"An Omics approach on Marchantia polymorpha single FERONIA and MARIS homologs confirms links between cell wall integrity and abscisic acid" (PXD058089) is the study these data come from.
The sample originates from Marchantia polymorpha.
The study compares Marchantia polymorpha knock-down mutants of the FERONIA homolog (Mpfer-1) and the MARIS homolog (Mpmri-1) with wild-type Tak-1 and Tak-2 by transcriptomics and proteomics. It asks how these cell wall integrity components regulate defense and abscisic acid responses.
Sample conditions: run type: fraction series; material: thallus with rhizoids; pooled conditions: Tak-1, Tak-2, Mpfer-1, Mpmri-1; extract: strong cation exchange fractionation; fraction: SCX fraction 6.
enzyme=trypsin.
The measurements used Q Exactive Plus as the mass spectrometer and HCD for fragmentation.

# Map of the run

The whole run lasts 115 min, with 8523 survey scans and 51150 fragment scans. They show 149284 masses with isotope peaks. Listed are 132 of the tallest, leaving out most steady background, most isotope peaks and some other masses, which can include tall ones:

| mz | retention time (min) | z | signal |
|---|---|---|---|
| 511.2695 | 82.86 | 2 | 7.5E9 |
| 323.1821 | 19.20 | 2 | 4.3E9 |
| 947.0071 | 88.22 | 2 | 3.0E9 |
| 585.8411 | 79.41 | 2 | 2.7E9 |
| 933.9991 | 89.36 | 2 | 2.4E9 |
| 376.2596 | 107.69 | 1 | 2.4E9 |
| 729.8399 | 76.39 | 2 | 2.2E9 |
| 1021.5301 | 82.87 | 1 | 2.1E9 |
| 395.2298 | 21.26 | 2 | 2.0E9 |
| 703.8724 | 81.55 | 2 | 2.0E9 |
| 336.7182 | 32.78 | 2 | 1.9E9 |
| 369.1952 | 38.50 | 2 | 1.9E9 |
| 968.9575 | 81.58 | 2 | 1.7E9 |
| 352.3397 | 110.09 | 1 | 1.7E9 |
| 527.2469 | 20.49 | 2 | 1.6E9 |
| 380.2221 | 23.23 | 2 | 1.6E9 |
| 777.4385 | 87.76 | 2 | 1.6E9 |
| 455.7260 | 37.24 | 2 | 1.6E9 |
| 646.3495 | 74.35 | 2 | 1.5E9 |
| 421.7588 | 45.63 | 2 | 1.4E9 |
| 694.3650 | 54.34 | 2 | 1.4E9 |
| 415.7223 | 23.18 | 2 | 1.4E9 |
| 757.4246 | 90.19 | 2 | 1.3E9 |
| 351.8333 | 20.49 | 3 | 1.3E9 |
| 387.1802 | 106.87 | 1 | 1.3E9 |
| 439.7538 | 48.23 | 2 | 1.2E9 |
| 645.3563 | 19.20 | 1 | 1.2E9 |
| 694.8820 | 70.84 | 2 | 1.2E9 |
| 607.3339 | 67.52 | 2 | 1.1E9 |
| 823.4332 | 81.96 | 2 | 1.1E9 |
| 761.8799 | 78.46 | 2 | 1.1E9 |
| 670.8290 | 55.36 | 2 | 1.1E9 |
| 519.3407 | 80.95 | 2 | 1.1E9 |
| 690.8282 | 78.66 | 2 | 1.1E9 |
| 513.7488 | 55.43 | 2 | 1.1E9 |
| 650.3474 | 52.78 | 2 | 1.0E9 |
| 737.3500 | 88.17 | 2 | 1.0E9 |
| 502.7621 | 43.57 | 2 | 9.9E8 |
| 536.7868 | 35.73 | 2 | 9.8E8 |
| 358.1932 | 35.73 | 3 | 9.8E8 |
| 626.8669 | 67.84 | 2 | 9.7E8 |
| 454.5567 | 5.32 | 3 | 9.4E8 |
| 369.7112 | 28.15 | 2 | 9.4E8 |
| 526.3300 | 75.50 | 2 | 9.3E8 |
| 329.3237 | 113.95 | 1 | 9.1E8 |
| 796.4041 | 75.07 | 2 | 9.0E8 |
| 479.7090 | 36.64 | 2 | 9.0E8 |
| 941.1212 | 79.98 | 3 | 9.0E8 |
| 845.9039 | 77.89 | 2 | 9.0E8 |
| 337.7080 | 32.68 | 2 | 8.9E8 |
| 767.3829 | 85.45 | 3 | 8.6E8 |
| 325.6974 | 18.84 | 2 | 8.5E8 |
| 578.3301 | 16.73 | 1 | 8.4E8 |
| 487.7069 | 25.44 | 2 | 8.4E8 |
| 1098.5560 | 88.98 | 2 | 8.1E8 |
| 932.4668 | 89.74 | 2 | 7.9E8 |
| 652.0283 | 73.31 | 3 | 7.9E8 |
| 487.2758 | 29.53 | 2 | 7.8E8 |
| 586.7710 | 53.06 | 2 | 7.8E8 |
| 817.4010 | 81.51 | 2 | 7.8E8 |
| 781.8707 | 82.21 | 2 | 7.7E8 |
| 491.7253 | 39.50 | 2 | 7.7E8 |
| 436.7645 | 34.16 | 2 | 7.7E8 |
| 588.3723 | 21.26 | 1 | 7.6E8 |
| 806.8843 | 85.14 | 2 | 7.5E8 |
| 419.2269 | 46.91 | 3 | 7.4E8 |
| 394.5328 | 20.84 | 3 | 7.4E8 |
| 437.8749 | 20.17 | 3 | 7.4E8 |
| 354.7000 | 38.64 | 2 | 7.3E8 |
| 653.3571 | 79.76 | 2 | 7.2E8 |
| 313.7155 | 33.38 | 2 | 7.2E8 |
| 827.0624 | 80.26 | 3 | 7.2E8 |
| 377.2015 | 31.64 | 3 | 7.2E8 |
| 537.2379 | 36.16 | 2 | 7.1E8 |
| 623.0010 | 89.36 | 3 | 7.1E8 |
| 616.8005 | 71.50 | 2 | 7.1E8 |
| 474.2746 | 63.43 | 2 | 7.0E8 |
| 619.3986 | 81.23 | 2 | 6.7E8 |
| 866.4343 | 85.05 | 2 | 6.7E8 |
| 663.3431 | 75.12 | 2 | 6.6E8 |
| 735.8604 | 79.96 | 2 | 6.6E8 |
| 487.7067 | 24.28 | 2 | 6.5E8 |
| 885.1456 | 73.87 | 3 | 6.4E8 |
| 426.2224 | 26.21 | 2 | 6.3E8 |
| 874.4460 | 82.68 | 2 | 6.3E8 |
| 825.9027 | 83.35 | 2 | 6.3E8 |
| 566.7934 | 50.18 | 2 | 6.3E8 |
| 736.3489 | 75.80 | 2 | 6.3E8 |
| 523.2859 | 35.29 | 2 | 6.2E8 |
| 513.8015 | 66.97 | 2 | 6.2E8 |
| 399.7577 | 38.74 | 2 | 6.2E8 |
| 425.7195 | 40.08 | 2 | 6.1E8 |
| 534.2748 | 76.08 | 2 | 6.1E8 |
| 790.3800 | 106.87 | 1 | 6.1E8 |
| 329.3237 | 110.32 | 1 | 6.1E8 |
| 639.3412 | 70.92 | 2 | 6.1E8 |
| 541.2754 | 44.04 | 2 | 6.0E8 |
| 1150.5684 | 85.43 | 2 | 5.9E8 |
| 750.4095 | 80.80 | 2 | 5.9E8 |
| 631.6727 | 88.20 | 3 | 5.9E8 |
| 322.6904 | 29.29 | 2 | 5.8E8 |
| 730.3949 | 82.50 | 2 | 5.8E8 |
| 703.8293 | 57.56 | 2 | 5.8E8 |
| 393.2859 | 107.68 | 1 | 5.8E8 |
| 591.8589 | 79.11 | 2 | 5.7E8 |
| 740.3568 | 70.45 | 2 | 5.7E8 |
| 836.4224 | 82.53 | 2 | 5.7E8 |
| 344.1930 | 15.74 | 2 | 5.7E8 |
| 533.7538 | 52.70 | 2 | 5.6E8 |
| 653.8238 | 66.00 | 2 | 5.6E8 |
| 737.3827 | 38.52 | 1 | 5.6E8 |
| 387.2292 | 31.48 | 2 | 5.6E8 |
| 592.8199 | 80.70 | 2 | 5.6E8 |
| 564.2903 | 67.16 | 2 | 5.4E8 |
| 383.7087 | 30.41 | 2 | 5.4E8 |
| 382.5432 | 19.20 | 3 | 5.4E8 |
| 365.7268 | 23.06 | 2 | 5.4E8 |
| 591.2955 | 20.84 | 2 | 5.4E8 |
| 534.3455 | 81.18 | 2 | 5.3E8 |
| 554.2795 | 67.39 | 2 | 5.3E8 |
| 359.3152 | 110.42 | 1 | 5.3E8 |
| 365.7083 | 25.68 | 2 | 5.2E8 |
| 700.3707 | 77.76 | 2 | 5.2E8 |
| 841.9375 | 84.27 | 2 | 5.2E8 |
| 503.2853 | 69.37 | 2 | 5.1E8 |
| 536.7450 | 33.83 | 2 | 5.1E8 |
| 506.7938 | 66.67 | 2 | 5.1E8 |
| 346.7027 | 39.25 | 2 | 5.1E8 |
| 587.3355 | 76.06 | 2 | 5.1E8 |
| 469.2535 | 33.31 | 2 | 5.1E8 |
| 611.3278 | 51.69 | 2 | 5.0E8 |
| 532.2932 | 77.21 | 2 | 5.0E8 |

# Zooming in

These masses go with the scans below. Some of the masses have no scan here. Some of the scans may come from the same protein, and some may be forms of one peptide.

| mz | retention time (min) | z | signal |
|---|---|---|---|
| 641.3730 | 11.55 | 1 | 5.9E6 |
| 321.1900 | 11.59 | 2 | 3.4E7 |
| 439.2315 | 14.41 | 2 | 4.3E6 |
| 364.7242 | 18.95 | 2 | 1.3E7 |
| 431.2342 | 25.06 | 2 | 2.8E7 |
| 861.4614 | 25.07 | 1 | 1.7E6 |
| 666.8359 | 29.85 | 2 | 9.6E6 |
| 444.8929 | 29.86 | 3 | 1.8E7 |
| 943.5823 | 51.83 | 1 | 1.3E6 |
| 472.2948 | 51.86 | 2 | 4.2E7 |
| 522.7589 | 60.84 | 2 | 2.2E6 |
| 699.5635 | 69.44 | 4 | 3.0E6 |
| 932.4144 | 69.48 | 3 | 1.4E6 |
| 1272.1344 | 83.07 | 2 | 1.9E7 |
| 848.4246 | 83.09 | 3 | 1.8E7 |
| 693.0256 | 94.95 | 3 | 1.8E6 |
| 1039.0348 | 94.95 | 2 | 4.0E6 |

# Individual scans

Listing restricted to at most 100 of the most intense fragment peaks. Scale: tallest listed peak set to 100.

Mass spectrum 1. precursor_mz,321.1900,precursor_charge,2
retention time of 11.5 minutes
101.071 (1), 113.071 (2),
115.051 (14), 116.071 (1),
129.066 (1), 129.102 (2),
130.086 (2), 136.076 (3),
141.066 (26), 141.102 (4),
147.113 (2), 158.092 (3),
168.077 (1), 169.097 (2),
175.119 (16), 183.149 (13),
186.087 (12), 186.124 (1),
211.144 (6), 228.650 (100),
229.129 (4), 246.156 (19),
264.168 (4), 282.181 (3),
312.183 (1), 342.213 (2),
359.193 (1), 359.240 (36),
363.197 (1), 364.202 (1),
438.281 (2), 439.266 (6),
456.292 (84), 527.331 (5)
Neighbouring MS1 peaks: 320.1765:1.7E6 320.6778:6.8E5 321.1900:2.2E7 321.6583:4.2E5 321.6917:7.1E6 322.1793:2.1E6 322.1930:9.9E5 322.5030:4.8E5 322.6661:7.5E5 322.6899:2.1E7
Likeliest peptide: GGAPLAR [very strong]
Source protein: Subtilisin-like protease SBT5.3 (AXG93_1409s1070, A0A176WHY1)
Interpreted peaks: 101.071 internal-GA-CO; 115.051 b2; 129.066 internal-GA; 141.102 internal-AP-CO; 158.092 a3; 168.077 b3-H2O; 169.097 internal-AP; 175.119 y1; 183.149 internal-PL-CO; 186.087 b3; 211.144 internal-PL; 228.650 y4++; 229.129 y2-NH3; 246.156 y2; 264.168 y5++; 282.181 internal-APL; 312.183 p-H2O++; 342.213 y3-NH3; 359.240 y3; 438.281 y4-H2O; 439.266 y4-NH3; 456.292 y4; 527.331 y5

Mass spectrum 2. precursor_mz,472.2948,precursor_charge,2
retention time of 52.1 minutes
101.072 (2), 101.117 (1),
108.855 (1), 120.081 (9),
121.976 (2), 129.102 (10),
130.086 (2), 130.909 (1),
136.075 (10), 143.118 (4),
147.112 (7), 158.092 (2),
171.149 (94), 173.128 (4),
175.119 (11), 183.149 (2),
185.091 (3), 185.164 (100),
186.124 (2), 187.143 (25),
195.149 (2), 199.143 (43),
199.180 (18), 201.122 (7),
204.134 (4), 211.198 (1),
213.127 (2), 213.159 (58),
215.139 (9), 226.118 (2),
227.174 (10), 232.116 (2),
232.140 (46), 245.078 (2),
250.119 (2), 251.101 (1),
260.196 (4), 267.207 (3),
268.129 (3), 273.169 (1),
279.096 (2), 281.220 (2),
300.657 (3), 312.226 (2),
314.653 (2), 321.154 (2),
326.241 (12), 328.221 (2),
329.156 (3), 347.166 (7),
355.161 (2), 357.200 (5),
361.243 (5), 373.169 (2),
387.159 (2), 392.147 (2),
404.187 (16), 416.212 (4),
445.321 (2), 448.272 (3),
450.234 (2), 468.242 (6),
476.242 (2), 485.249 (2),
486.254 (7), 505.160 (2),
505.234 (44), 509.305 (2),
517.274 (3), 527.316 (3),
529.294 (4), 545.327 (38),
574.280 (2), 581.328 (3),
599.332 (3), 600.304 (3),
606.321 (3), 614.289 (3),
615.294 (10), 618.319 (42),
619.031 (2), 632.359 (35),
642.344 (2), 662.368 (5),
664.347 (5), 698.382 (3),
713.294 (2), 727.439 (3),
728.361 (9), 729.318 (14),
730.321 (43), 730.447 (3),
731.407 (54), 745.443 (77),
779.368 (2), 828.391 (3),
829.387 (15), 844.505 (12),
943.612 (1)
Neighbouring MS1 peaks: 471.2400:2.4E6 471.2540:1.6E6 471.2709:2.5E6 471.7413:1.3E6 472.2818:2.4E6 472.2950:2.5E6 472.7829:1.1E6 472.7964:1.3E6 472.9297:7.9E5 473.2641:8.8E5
Likeliest peptide: VVISPSTLK [very strong]
Source protein: Subtilisin-like protease SBT5.3 (AXG93_1409s1070, A0A176WHY1)
Interpreted peaks: 129.102 y1-H2O; 130.086 y1-NH3; 147.112 y1; 171.149 a2; 199.143 b2; 260.196 y2; 273.169 y5++; 312.226 b3; 361.243 y3; 373.169 internal-SPST; 448.272 y4; 527.316 y5-H2O; 545.327 y5; 632.359 y6; 727.439 y7-H2O; 745.443 y7; 844.505 y8

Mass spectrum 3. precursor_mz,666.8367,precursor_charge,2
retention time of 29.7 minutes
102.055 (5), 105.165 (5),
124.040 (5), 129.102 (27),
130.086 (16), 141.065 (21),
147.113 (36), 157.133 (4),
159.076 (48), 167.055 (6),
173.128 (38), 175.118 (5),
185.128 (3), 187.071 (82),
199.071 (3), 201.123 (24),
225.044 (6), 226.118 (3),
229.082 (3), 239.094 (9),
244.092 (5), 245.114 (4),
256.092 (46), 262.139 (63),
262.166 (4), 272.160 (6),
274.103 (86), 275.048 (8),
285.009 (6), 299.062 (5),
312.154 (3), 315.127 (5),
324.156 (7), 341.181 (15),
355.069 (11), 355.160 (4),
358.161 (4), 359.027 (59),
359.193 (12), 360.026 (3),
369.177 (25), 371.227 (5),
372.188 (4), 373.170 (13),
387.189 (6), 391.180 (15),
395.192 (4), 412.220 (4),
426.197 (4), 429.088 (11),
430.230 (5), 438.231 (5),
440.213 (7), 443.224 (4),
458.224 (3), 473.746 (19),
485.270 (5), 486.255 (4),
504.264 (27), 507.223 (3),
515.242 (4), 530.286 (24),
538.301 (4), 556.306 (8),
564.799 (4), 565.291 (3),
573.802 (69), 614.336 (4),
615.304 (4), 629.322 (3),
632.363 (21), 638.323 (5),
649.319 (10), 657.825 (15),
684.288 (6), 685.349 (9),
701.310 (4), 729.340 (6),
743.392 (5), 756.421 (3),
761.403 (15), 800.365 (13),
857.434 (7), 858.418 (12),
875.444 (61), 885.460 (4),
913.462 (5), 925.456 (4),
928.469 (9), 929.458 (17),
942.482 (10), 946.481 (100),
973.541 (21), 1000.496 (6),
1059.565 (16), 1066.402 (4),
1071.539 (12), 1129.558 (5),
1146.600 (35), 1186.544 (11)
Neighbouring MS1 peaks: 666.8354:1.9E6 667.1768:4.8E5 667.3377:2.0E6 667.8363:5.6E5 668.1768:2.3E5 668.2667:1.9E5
Likeliest peptide: GESLANEKLEDK [very strong]
Source protein: Subtilisin-like protease SBT5.3 (AXG93_1409s1070, A0A176WHY1)
Interpreted peaks: 102.055 Imm-E; 129.102 y1-H2O; 130.086 y1-NH3; 147.113 y1; 157.133 internal-LA-CO; 159.076 a2; 173.128 internal-SL-CO; 185.128 internal-LA; 187.071 b2; 201.123 internal-SL; 244.092 internal-NE; 245.114 y2-NH3; 256.092 b3-H2O; 262.139 y2; 272.160 internal-SLA; 274.103 b3; 315.127 internal-ANE; 358.161 internal-LED; 359.193 a4; 369.177 b4-H2O; 371.227 internal-EKL; 372.188 internal-NEK; 373.170 y3-H2O; 387.189 b4; 391.180 y3; 430.230 a5; 440.213 b5-H2O; 443.224 internal-ANEK; 458.224 b5; 473.746 y8++; 485.270 internal-NEKL; 486.255 y4-H2O; 504.264 y4; 530.286 y9++; 564.799 y10-H2O++; 565.291 y10-NH3++; 573.802 y10++; 629.322 y11-H2O++; 632.363 y5; 638.323 y11++; 657.825 p-H2O++; 684.288 b7-NH3; 701.310 b7; 743.392 y6-H2O; 761.403 y6; 857.434 y7-H2O; 858.418 y7-NH3; 875.444 y7; 925.456 b9-NH3; 928.469 y8-H2O; 929.458 y8-NH3; 942.482 b9; 946.481 y8; 1059.565 y9; 1071.539 b10; 1146.600 y10

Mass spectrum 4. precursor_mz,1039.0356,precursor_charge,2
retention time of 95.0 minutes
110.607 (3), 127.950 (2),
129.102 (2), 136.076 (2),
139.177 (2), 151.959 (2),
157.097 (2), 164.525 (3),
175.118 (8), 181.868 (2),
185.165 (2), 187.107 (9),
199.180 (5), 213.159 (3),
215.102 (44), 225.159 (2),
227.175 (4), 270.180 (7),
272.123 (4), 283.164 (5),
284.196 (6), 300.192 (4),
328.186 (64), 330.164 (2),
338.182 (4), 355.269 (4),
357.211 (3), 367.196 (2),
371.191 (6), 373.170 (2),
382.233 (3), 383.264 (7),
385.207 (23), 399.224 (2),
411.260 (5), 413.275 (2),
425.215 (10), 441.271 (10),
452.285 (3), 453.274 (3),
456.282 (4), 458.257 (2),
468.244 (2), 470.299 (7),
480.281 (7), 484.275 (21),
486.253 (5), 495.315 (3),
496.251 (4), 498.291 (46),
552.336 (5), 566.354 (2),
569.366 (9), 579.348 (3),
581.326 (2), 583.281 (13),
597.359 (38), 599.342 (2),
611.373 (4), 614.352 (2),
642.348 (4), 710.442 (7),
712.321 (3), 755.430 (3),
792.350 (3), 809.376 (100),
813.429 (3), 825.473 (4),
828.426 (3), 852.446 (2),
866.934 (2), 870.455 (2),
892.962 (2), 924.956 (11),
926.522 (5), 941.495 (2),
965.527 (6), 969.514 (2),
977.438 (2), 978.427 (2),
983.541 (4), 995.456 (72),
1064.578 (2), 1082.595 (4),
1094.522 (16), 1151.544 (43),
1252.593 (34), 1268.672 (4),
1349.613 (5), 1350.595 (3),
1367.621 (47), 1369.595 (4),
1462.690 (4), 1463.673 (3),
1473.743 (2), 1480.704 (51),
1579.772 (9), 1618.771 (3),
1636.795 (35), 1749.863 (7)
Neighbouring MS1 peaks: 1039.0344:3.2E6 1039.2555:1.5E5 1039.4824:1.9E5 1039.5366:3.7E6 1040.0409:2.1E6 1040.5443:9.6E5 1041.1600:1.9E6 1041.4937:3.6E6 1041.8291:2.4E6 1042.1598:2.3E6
Likeliest peptide: DVIIGVLDTGVWPESASYR [very strong]
Source protein: Subtilisin-like protease SBT5.3 (AXG93_1409s1070, A0A176WHY1)
Interpreted peaks: 129.102 internal-GV-CO; 136.076 Imm-Y; 157.097 internal-GV; 175.118 y1; 185.165 internal-VI-CO; 187.107 a2; 199.180 internal-II-CO; 213.159 internal-VI; 215.102 b2; 227.175 internal-II; 270.180 internal-IGV; 284.196 internal-IIG; 300.192 a3; 328.186 b3; 330.164 internal-LDT; 338.182 y2; 373.170 internal-DTGV; 383.264 internal-VIIG; 385.207 internal-GVLD; 413.275 a4; 425.215 y3; 441.271 b4; 470.299 a5; 480.281 b5-H2O; 496.251 y4; 498.291 b5; 569.366 a6; 579.348 b6-H2O; 583.281 y5; 597.359 b6; 710.442 b7; 712.321 y6; 792.350 y7-NH3; 809.376 y7; 825.473 b8; 866.934 y16-NH3++; 926.522 b9; 965.527 b10-H2O; 977.438 y8-H2O; 978.427 y8-NH3; 983.541 b10; 995.456 y8; 1094.522 y9; 1151.544 y10; 1252.593 y11; 1349.613 y12-H2O; 1350.595 y12-NH3; 1367.621 y12; 1462.690 y13-H2O; 1463.673 y13-NH3; 1480.704 y13; 1579.772 y14; 1618.771 y15-H2O; 1636.795 y15; 1749.863 y16

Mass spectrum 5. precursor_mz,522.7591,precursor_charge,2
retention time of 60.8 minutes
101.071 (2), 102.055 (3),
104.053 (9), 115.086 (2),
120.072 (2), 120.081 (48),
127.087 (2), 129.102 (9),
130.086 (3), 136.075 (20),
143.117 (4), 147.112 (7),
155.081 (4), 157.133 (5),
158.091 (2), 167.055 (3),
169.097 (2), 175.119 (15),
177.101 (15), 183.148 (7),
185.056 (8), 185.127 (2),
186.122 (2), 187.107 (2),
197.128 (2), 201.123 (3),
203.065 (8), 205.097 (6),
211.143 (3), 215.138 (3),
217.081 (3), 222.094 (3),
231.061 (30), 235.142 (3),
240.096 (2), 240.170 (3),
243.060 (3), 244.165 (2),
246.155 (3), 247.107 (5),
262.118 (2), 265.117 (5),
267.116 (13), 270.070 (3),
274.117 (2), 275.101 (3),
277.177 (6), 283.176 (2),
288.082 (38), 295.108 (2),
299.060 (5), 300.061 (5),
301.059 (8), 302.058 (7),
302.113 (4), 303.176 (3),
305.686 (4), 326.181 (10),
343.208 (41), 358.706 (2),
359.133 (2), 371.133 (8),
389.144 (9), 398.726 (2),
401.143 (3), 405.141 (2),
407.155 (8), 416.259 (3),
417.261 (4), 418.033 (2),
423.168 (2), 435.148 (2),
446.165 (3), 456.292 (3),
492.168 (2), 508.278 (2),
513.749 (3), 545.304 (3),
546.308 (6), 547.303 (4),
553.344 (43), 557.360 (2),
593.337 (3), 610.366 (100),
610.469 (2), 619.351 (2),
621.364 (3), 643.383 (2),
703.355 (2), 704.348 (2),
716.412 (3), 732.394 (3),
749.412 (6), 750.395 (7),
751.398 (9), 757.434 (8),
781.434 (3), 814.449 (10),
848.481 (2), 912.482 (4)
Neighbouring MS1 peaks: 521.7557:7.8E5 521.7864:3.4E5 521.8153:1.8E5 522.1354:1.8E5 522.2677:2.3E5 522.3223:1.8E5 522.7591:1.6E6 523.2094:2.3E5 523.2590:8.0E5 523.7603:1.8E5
Likeliest peptide: DDGFGPIPAR [very strong]
Source protein: Subtilisin-like protease SBT5.3 (AXG93_1409s1070, A0A176WHY1)
Interpreted peaks: 120.081 Imm-F; 127.087 internal-GP-CO; 155.081 internal-GP; 158.091 y1-NH3; 169.097 internal-PA; 175.119 y1; 177.101 internal-GF-CO; 183.148 internal-PI-CO; 203.065 a2; 205.097 internal-GF; 211.143 internal-PI; 231.061 b2; 246.155 y2; 262.118 internal-GFG; 270.070 b3-H2O; 277.177 y5++; 288.082 b3; 305.686 y6++; 326.181 y3-NH3; 343.208 y3; 407.155 a4; 435.148 b4; 456.292 y4; 492.168 b5; 513.749 p-H2O++; 553.344 y5; 593.337 y6-NH3; 610.366 y6; 757.434 y7; 814.449 y8

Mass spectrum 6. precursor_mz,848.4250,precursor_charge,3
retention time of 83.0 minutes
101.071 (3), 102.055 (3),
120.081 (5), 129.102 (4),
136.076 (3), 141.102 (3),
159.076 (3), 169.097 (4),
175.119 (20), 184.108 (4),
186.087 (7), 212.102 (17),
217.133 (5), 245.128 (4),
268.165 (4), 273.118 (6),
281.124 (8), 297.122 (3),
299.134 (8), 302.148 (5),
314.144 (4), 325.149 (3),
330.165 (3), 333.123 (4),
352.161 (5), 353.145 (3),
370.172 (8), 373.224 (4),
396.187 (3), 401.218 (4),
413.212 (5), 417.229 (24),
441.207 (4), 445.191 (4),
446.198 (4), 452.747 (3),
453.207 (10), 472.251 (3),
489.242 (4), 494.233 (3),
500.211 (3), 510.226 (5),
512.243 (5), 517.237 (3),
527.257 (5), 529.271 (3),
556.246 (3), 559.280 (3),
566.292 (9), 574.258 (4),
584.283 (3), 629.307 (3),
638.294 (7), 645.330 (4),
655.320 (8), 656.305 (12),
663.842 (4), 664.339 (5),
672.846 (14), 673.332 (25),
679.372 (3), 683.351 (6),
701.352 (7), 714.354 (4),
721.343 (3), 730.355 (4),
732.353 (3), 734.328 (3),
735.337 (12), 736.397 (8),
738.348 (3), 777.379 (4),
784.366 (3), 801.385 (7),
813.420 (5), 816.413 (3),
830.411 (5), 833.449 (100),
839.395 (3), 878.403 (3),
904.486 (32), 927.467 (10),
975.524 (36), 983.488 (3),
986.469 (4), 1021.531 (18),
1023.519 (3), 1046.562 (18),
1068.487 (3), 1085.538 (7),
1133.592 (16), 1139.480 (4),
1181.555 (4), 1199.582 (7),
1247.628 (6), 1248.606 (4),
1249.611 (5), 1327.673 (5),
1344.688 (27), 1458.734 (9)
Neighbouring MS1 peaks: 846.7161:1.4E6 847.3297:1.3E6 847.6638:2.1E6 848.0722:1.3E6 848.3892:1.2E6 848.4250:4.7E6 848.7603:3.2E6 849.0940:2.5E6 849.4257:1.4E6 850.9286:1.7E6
Likeliest peptide: ASNPFGVGAGQVNPNSAAAPGLIYDR [very strong]
Source protein: Subtilisin-like protease SBT5.3 (AXG93_1409s1070, A0A176WHY1)
Interpreted peaks: 101.071 Imm-Q; 120.081 Imm-F; 136.076 Imm-Y; 141.102 internal-AP-CO; 159.076 b2; 169.097 internal-AP; 175.119 y1; 184.108 internal-NP-CO; 186.087 internal-GQ; 212.102 internal-NP; 217.133 internal-PF-CO; 245.128 internal-PF; 268.165 internal-PGL; 273.118 b3; 281.124 internal-SNP-H2O; 299.134 internal-SNP; 302.148 internal-PFG; 314.144 internal-GAGQ; 352.161 b4-H2O; 353.145 b4-NH3; 370.172 b4; 401.218 internal-PFGV; 417.229 y7++; 441.207 internal-PNSAA; 452.747 y8++; 453.207 y3; 489.242 a5; 500.211 b5-NH3; 512.243 internal-PNSAAA; 517.237 b5; 556.246 b6-H2O; 566.292 y4; 574.258 b6; 645.330 a7; 655.320 b7-H2O; 656.305 b7-NH3; 663.842 y13-H2O++; 664.339 y13-NH3++; 672.846 y13++; 673.332 b7; 679.372 y5; 730.355 b8; 736.397 y6; 784.366 b9-NH3; 801.385 b9; 833.449 y7; 904.486 y8; 927.467 y19-NH3++; 975.524 y9; 986.469 b11; 1046.562 y10; 1085.538 b12; 1133.592 y11; 1181.555 b13-H2O; 1199.582 b13; 1247.628 y12; 1327.673 y13-NH3; 1344.688 y13; 1458.734 y14

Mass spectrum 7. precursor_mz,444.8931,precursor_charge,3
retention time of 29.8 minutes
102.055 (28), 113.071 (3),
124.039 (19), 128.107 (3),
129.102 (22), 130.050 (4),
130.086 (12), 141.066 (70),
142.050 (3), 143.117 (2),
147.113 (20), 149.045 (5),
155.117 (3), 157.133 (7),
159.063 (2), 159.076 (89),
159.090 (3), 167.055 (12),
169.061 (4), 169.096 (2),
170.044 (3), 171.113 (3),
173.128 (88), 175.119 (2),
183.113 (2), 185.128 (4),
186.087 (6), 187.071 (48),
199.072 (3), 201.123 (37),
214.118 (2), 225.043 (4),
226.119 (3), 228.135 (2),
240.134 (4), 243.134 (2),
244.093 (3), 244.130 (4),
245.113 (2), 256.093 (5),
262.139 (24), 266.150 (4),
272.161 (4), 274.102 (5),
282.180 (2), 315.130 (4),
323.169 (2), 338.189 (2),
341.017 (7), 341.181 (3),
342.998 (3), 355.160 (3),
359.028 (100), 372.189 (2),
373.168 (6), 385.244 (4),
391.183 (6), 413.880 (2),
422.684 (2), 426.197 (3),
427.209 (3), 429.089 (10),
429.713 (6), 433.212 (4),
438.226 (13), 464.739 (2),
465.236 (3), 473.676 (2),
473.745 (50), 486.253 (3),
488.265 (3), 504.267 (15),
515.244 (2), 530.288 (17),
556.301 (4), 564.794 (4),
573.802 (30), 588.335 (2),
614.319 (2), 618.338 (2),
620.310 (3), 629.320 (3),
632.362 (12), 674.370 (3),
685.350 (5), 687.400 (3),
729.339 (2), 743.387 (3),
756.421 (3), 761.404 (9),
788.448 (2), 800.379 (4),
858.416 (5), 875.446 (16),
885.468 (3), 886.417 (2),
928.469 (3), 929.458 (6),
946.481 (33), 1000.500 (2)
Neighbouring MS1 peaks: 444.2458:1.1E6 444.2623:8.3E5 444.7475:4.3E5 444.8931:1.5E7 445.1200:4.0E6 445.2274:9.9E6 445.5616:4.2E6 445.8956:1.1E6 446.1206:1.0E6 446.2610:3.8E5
The same neutral mass as scan 3, at another charge and at about the same time. The peaks in common include that scan's y4, y5, y6, y7, y8, y8++, y9++ and y10++.
Likeliest peptide: GESLANEKLEDK [very strong]
Source protein: Subtilisin-like protease SBT5.3 (AXG93_1409s1070, A0A176WHY1)
Interpreted peaks: 102.055 Imm-E; 129.102 y1-H2O; 130.086 y1-NH3; 147.113 y1; 157.133 internal-LA-CO; 159.076 a2; 169.061 b2-H2O; 173.128 internal-SL-CO; 183.113 internal-SL-H2O; 185.128 internal-LA; 186.087 internal-AN; 187.071 b2; 201.123 internal-SL; 243.134 internal-LE; 244.093 internal-NE; 244.130 y2-H2O; 245.113 y2-NH3; 256.093 b3-H2O; 262.139 y2; 272.161 internal-SLA; 274.102 b3; 315.130 internal-ANE; 372.189 internal-NEK; 373.168 y3-H2O; 391.183 y3; 429.713 y7-NH3++; 438.226 y7++; 464.739 y8-H2O++; 465.236 y8-NH3++; 473.745 y8++; 486.253 y4-H2O; 504.267 y4; 530.288 y9++; 564.794 y10-H2O++; 573.802 y10++; 629.320 y11-H2O++; 632.362 y5; 743.387 y6-H2O; 761.404 y6; 858.416 y7-NH3; 875.446 y7; 928.469 y8-H2O; 929.458 y8-NH3; 946.481 y8

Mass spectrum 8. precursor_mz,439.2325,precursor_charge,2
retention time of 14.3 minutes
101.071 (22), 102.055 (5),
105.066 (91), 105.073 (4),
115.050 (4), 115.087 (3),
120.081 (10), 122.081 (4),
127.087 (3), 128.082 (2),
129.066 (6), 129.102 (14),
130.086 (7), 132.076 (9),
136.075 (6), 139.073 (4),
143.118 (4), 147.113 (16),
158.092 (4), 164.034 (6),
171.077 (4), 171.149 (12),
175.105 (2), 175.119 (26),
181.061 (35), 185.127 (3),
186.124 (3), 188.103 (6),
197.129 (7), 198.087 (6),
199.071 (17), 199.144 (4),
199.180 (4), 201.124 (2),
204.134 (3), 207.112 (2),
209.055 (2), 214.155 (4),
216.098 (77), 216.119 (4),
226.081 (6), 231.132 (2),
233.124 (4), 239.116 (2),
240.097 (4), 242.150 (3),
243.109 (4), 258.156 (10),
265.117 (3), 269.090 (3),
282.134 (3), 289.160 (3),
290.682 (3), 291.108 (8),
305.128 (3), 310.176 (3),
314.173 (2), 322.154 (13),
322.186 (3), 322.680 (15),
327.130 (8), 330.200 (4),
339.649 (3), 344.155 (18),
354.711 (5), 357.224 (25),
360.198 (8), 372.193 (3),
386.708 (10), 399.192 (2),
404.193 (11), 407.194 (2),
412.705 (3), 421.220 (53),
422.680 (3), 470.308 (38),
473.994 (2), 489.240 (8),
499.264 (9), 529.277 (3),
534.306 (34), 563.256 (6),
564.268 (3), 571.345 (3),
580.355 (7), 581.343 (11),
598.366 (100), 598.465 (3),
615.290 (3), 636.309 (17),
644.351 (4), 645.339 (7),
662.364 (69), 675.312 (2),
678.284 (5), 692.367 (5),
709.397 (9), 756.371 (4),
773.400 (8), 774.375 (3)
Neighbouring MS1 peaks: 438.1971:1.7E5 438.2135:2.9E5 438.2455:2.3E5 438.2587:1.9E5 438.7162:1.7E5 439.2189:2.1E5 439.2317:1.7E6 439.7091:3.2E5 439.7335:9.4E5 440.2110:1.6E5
Likeliest peptide: SQQIVM(ox)R [very strong]
Source protein: Subtilisin-like protease SBT5.3 (AXG93_1409s1070, A0A176WHY1)
Interpreted peaks: 101.071 Imm-Q; 158.092 y1-NH3; 175.119 y1; 188.103 a2; 198.087 b2-H2O; 199.071 b2-NH3; 216.098 b2; 258.156 y2-CH4SO; 305.128 y2-NH3; 322.154 y2; 327.130 b3-NH3; 344.155 b3; 357.224 y3-CH4SO; 404.193 y3-NH3; 421.220 y3; 470.308 y4-CH4SO; 534.306 y4; 598.366 y5-CH4SO; 645.339 y5-NH3; 662.364 y5; 773.400 y6-NH3

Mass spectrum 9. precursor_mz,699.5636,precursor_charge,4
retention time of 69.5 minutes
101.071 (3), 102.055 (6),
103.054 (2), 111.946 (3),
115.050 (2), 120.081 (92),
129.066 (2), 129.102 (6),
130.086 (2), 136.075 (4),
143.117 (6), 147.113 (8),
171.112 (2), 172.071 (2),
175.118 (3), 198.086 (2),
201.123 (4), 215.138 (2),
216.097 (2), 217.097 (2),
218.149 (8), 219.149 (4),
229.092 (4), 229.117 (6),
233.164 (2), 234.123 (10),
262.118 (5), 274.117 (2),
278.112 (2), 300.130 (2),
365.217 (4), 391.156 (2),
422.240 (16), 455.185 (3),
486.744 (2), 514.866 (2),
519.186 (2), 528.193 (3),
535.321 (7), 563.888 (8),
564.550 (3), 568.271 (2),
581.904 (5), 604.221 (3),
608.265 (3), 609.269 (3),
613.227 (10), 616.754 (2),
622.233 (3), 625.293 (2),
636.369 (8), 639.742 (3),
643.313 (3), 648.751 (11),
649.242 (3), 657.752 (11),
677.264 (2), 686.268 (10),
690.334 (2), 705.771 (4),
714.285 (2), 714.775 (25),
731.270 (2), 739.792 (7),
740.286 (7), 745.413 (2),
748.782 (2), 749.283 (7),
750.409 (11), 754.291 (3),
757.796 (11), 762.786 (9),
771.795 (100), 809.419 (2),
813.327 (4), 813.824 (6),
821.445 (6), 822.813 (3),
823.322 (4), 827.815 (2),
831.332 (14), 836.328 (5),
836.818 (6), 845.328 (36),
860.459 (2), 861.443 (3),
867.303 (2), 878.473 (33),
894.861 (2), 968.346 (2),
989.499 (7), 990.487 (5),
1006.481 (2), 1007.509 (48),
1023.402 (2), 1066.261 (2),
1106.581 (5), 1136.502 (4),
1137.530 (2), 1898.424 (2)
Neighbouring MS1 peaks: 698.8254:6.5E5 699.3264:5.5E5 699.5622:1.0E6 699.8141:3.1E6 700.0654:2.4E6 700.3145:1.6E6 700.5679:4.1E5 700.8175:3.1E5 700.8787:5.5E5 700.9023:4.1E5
Likeliest peptide: DM(ox)DGHGTHTSSTAGGNFVEGANTLGFAK [very strong]
Source protein: Subtilisin-like protease SBT5.3 (AXG93_1409s1070, A0A176WHY1)
Interpreted peaks: 101.071 internal-AG-CO; 102.055 Imm-E; 115.050 internal-GG; 120.081 Imm-F; 129.066 internal-AG; 129.102 y1-H2O; 130.086 y1-NH3; 143.117 internal-LG-CO; 147.113 y1; 171.112 internal-LG; 172.071 internal-GN; 198.086 internal-NT-H2O; 201.123 y2-NH3; 215.138 internal-TL; 216.097 internal-NT; 218.149 y2; 229.092 internal-GGN; 229.117 internal-VE; 234.123 internal-NF-CO; 262.118 internal-NF; 300.130 internal-AGGN; 365.217 y3; 422.240 y4; 514.866 b16+++; 519.186 b10-H2O++; 528.193 b10++; 535.321 y5; 563.888 b17+++; 613.227 b12-H2O++; 622.233 b12++; 636.369 y6; 648.751 b13-H2O++; 657.752 b13++; 677.264 b14-H2O++; 686.268 b14++; 705.771 b15-H2O++; 714.775 b15++; 750.409 y7; 762.786 b16-H2O++; 771.795 b16++; 821.445 y8; 836.328 b17-H2O++; 836.818 b17-NH3++; 845.328 b17++; 860.459 y9-H2O; 861.443 y9-NH3; 867.303 b8; 878.473 y9; 894.861 b18++; 968.346 b9; 989.499 y10-H2O; 990.487 y10-NH3; 1007.509 y10; 1023.402 b21++; 1106.581 y11

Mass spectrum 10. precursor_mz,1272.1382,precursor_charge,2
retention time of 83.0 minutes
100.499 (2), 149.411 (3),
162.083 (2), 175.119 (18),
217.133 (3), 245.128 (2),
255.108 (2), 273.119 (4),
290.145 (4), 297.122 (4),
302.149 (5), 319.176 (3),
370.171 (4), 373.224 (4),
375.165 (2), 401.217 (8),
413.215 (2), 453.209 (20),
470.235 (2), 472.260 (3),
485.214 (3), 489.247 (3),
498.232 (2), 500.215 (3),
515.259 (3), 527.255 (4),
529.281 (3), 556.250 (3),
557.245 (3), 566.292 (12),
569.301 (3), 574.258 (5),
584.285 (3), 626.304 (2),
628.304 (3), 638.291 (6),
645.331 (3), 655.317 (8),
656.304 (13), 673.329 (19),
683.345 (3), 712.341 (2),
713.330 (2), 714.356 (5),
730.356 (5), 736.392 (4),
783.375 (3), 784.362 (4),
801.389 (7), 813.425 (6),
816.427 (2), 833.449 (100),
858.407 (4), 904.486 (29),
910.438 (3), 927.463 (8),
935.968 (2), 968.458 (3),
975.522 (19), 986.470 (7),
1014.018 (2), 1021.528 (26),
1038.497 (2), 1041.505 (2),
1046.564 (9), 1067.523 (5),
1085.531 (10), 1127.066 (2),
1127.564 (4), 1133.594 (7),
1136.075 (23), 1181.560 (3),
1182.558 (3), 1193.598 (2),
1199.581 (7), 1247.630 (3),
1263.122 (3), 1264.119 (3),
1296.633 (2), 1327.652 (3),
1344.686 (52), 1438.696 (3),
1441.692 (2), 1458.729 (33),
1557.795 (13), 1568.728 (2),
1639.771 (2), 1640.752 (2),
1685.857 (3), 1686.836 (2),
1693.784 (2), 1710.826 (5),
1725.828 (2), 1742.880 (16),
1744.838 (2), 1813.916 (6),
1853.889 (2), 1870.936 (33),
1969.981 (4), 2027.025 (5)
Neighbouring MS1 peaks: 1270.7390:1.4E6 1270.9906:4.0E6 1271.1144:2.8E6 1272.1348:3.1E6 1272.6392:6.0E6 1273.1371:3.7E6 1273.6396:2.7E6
The same neutral mass as scan 6, in a different charge state and at about the same time. Shared peaks include scan 6's y7, y8, y9, y10, y11, y12, y13 and y14.
Likeliest peptide: ASNPFGVGAGQVNPNSAAAPGLIYDR [very strong]
Source protein: Subtilisin-like protease SBT5.3 (AXG93_1409s1070, A0A176WHY1)
Interpreted peaks: 175.119 y1; 217.133 internal-PF-CO; 245.128 internal-PF; 255.108 b3-H2O; 273.119 b3; 290.145 y2; 302.149 internal-PFG; 370.171 b4; 401.217 internal-PFGV; 453.209 y3; 500.215 b5-NH3; 556.250 b6-H2O; 566.292 y4; 574.258 b6; 645.331 a7; 655.317 b7-H2O; 656.304 b7-NH3; 673.329 b7; 712.341 b8-H2O; 713.330 b8-NH3; 730.356 b8; 736.392 y6; 783.375 b9-H2O; 784.362 b9-NH3; 801.389 b9; 816.427 y7-NH3; 833.449 y7; 858.407 b10; 904.486 y8; 927.463 y19-NH3++; 935.968 y19++; 968.458 b11-H2O; 975.522 y9; 986.470 b11; 1014.018 y21++; 1046.564 y10; 1067.523 b12-H2O; 1085.531 b12; 1127.066 y23-H2O++; 1127.564 y23-NH3++; 1133.594 y11; 1136.075 y23++; 1181.560 b13-H2O; 1182.558 b13-NH3; 1199.581 b13; 1247.630 y12; 1263.122 p-H2O++; 1296.633 b14; 1327.652 y13-NH3; 1344.686 y13; 1441.692 y14-NH3; 1458.729 y14; 1557.795 y15; 1568.728 b17; 1639.771 b18; 1685.857 y16; 1693.784 b19-NH3; 1710.826 b19; 1742.880 y17; 1813.916 y18; 1853.889 y19-NH3; 1870.936 y19; 2027.025 y21

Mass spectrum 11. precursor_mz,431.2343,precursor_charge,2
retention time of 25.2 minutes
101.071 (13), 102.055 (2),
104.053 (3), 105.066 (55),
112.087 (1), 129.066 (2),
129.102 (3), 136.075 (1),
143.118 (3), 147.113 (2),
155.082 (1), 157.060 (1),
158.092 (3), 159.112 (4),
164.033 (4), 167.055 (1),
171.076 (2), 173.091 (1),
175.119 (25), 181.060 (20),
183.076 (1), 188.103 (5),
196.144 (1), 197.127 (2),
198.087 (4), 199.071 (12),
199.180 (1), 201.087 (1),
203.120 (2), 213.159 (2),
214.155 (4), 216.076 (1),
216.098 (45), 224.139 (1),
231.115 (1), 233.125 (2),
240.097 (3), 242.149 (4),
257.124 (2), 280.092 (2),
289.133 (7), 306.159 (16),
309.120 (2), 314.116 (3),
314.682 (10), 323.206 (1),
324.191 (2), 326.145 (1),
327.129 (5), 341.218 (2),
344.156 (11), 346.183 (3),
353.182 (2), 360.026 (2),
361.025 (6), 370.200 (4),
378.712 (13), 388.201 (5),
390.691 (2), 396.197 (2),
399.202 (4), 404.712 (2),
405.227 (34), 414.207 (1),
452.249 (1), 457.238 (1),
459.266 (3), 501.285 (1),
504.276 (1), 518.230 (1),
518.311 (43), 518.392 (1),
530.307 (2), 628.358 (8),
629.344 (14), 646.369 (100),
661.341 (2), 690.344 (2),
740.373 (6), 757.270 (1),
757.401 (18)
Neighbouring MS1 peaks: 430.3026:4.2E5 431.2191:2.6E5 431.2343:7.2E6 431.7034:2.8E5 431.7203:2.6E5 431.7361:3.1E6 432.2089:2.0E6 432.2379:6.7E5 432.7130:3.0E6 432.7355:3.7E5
Compared with scan 8, the neutral mass is about 16.00 Da lighter. Recurring here: scan 8's b2, b3 and y1. Moved by the same mass: scan 8's y2 to 306.159, y3 to 405.227, y4 to 518.311, y5 to 646.369.
Likeliest peptide: SQQIVMR [very strong]
Source protein: Subtilisin-like protease SBT5.3 (AXG93_1409s1070, A0A176WHY1)
Interpreted peaks: 101.071 Imm-Q; 104.053 Imm-M; 112.087 Imm-R-NH3; 158.092 y1-NH3; 175.119 y1; 188.103 a2; 198.087 b2-H2O; 199.071 b2-NH3; 203.120 internal-VM-CO; 213.159 internal-IV; 214.155 internal-QI-CO; 216.098 b2; 231.115 internal-VM; 242.149 internal-QI; 257.124 internal-QQ; 289.133 y2-NH3; 306.159 y2; 326.145 b3-H2O; 327.129 b3-NH3; 341.218 internal-QIV; 344.156 b3; 388.201 y3-NH3; 405.227 y3; 457.238 b4; 501.285 y4-NH3; 518.311 y4; 629.344 y5-NH3; 646.369 y5; 757.401 y6-NH3

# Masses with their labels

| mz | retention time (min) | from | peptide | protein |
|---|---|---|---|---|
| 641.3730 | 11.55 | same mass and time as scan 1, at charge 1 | GGAPLAR | Subtilisin-like protease SBT5.3 (A0A176WHY1) |
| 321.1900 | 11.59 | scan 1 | GGAPLAR | Subtilisin-like protease SBT5.3 (A0A176WHY1) |
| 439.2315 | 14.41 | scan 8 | SQQIVM(ox)R | Subtilisin-like protease SBT5.3 (A0A176WHY1) |
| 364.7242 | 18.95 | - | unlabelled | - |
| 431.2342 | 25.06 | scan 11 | SQQIVMR | Subtilisin-like protease SBT5.3 (A0A176WHY1) |
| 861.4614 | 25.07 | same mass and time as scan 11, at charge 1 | SQQIVMR | Subtilisin-like protease SBT5.3 (A0A176WHY1) |
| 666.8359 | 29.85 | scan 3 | GESLANEKLEDK | Subtilisin-like protease SBT5.3 (A0A176WHY1) |
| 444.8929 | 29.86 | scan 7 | GESLANEKLEDK | Subtilisin-like protease SBT5.3 (A0A176WHY1) |
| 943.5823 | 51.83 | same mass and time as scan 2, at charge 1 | VVISPSTLK | Subtilisin-like protease SBT5.3 (A0A176WHY1) |
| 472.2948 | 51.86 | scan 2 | VVISPSTLK | Subtilisin-like protease SBT5.3 (A0A176WHY1) |
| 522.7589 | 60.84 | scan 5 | DDGFGPIPAR | Subtilisin-like protease SBT5.3 (A0A176WHY1) |
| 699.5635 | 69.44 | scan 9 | DM(ox)DGHGTHTSSTAGGNFVEGANTLGFAK | Subtilisin-like protease SBT5.3 (A0A176WHY1) |
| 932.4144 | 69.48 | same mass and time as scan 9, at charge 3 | DM(ox)DGHGTHTSSTAGGNFVEGANTLGFAK | Subtilisin-like protease SBT5.3 (A0A176WHY1) |
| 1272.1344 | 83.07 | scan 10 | ASNPFGVGAGQVNPNSAAAPGLIYDR | Subtilisin-like protease SBT5.3 (A0A176WHY1) |
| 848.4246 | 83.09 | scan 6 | ASNPFGVGAGQVNPNSAAAPGLIYDR | Subtilisin-like protease SBT5.3 (A0A176WHY1) |
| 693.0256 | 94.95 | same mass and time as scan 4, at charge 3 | DVIIGVLDTGVWPESASYR | Subtilisin-like protease SBT5.3 (A0A176WHY1) |
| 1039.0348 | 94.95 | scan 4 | DVIIGVLDTGVWPESASYR | Subtilisin-like protease SBT5.3 (A0A176WHY1) |

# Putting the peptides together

- Scans 1, 2, 3, 4, 5, 6, 7, 8, 9, 10 and 11: 8 peptides of Subtilisin-like protease SBT5.3 (AXG93_1409s1070, A0A176WHY1). These scans cover residues 132-160, 210-237, 242-248, 364-375, 604-629, 680-686 and 710-718 of its 768 residues.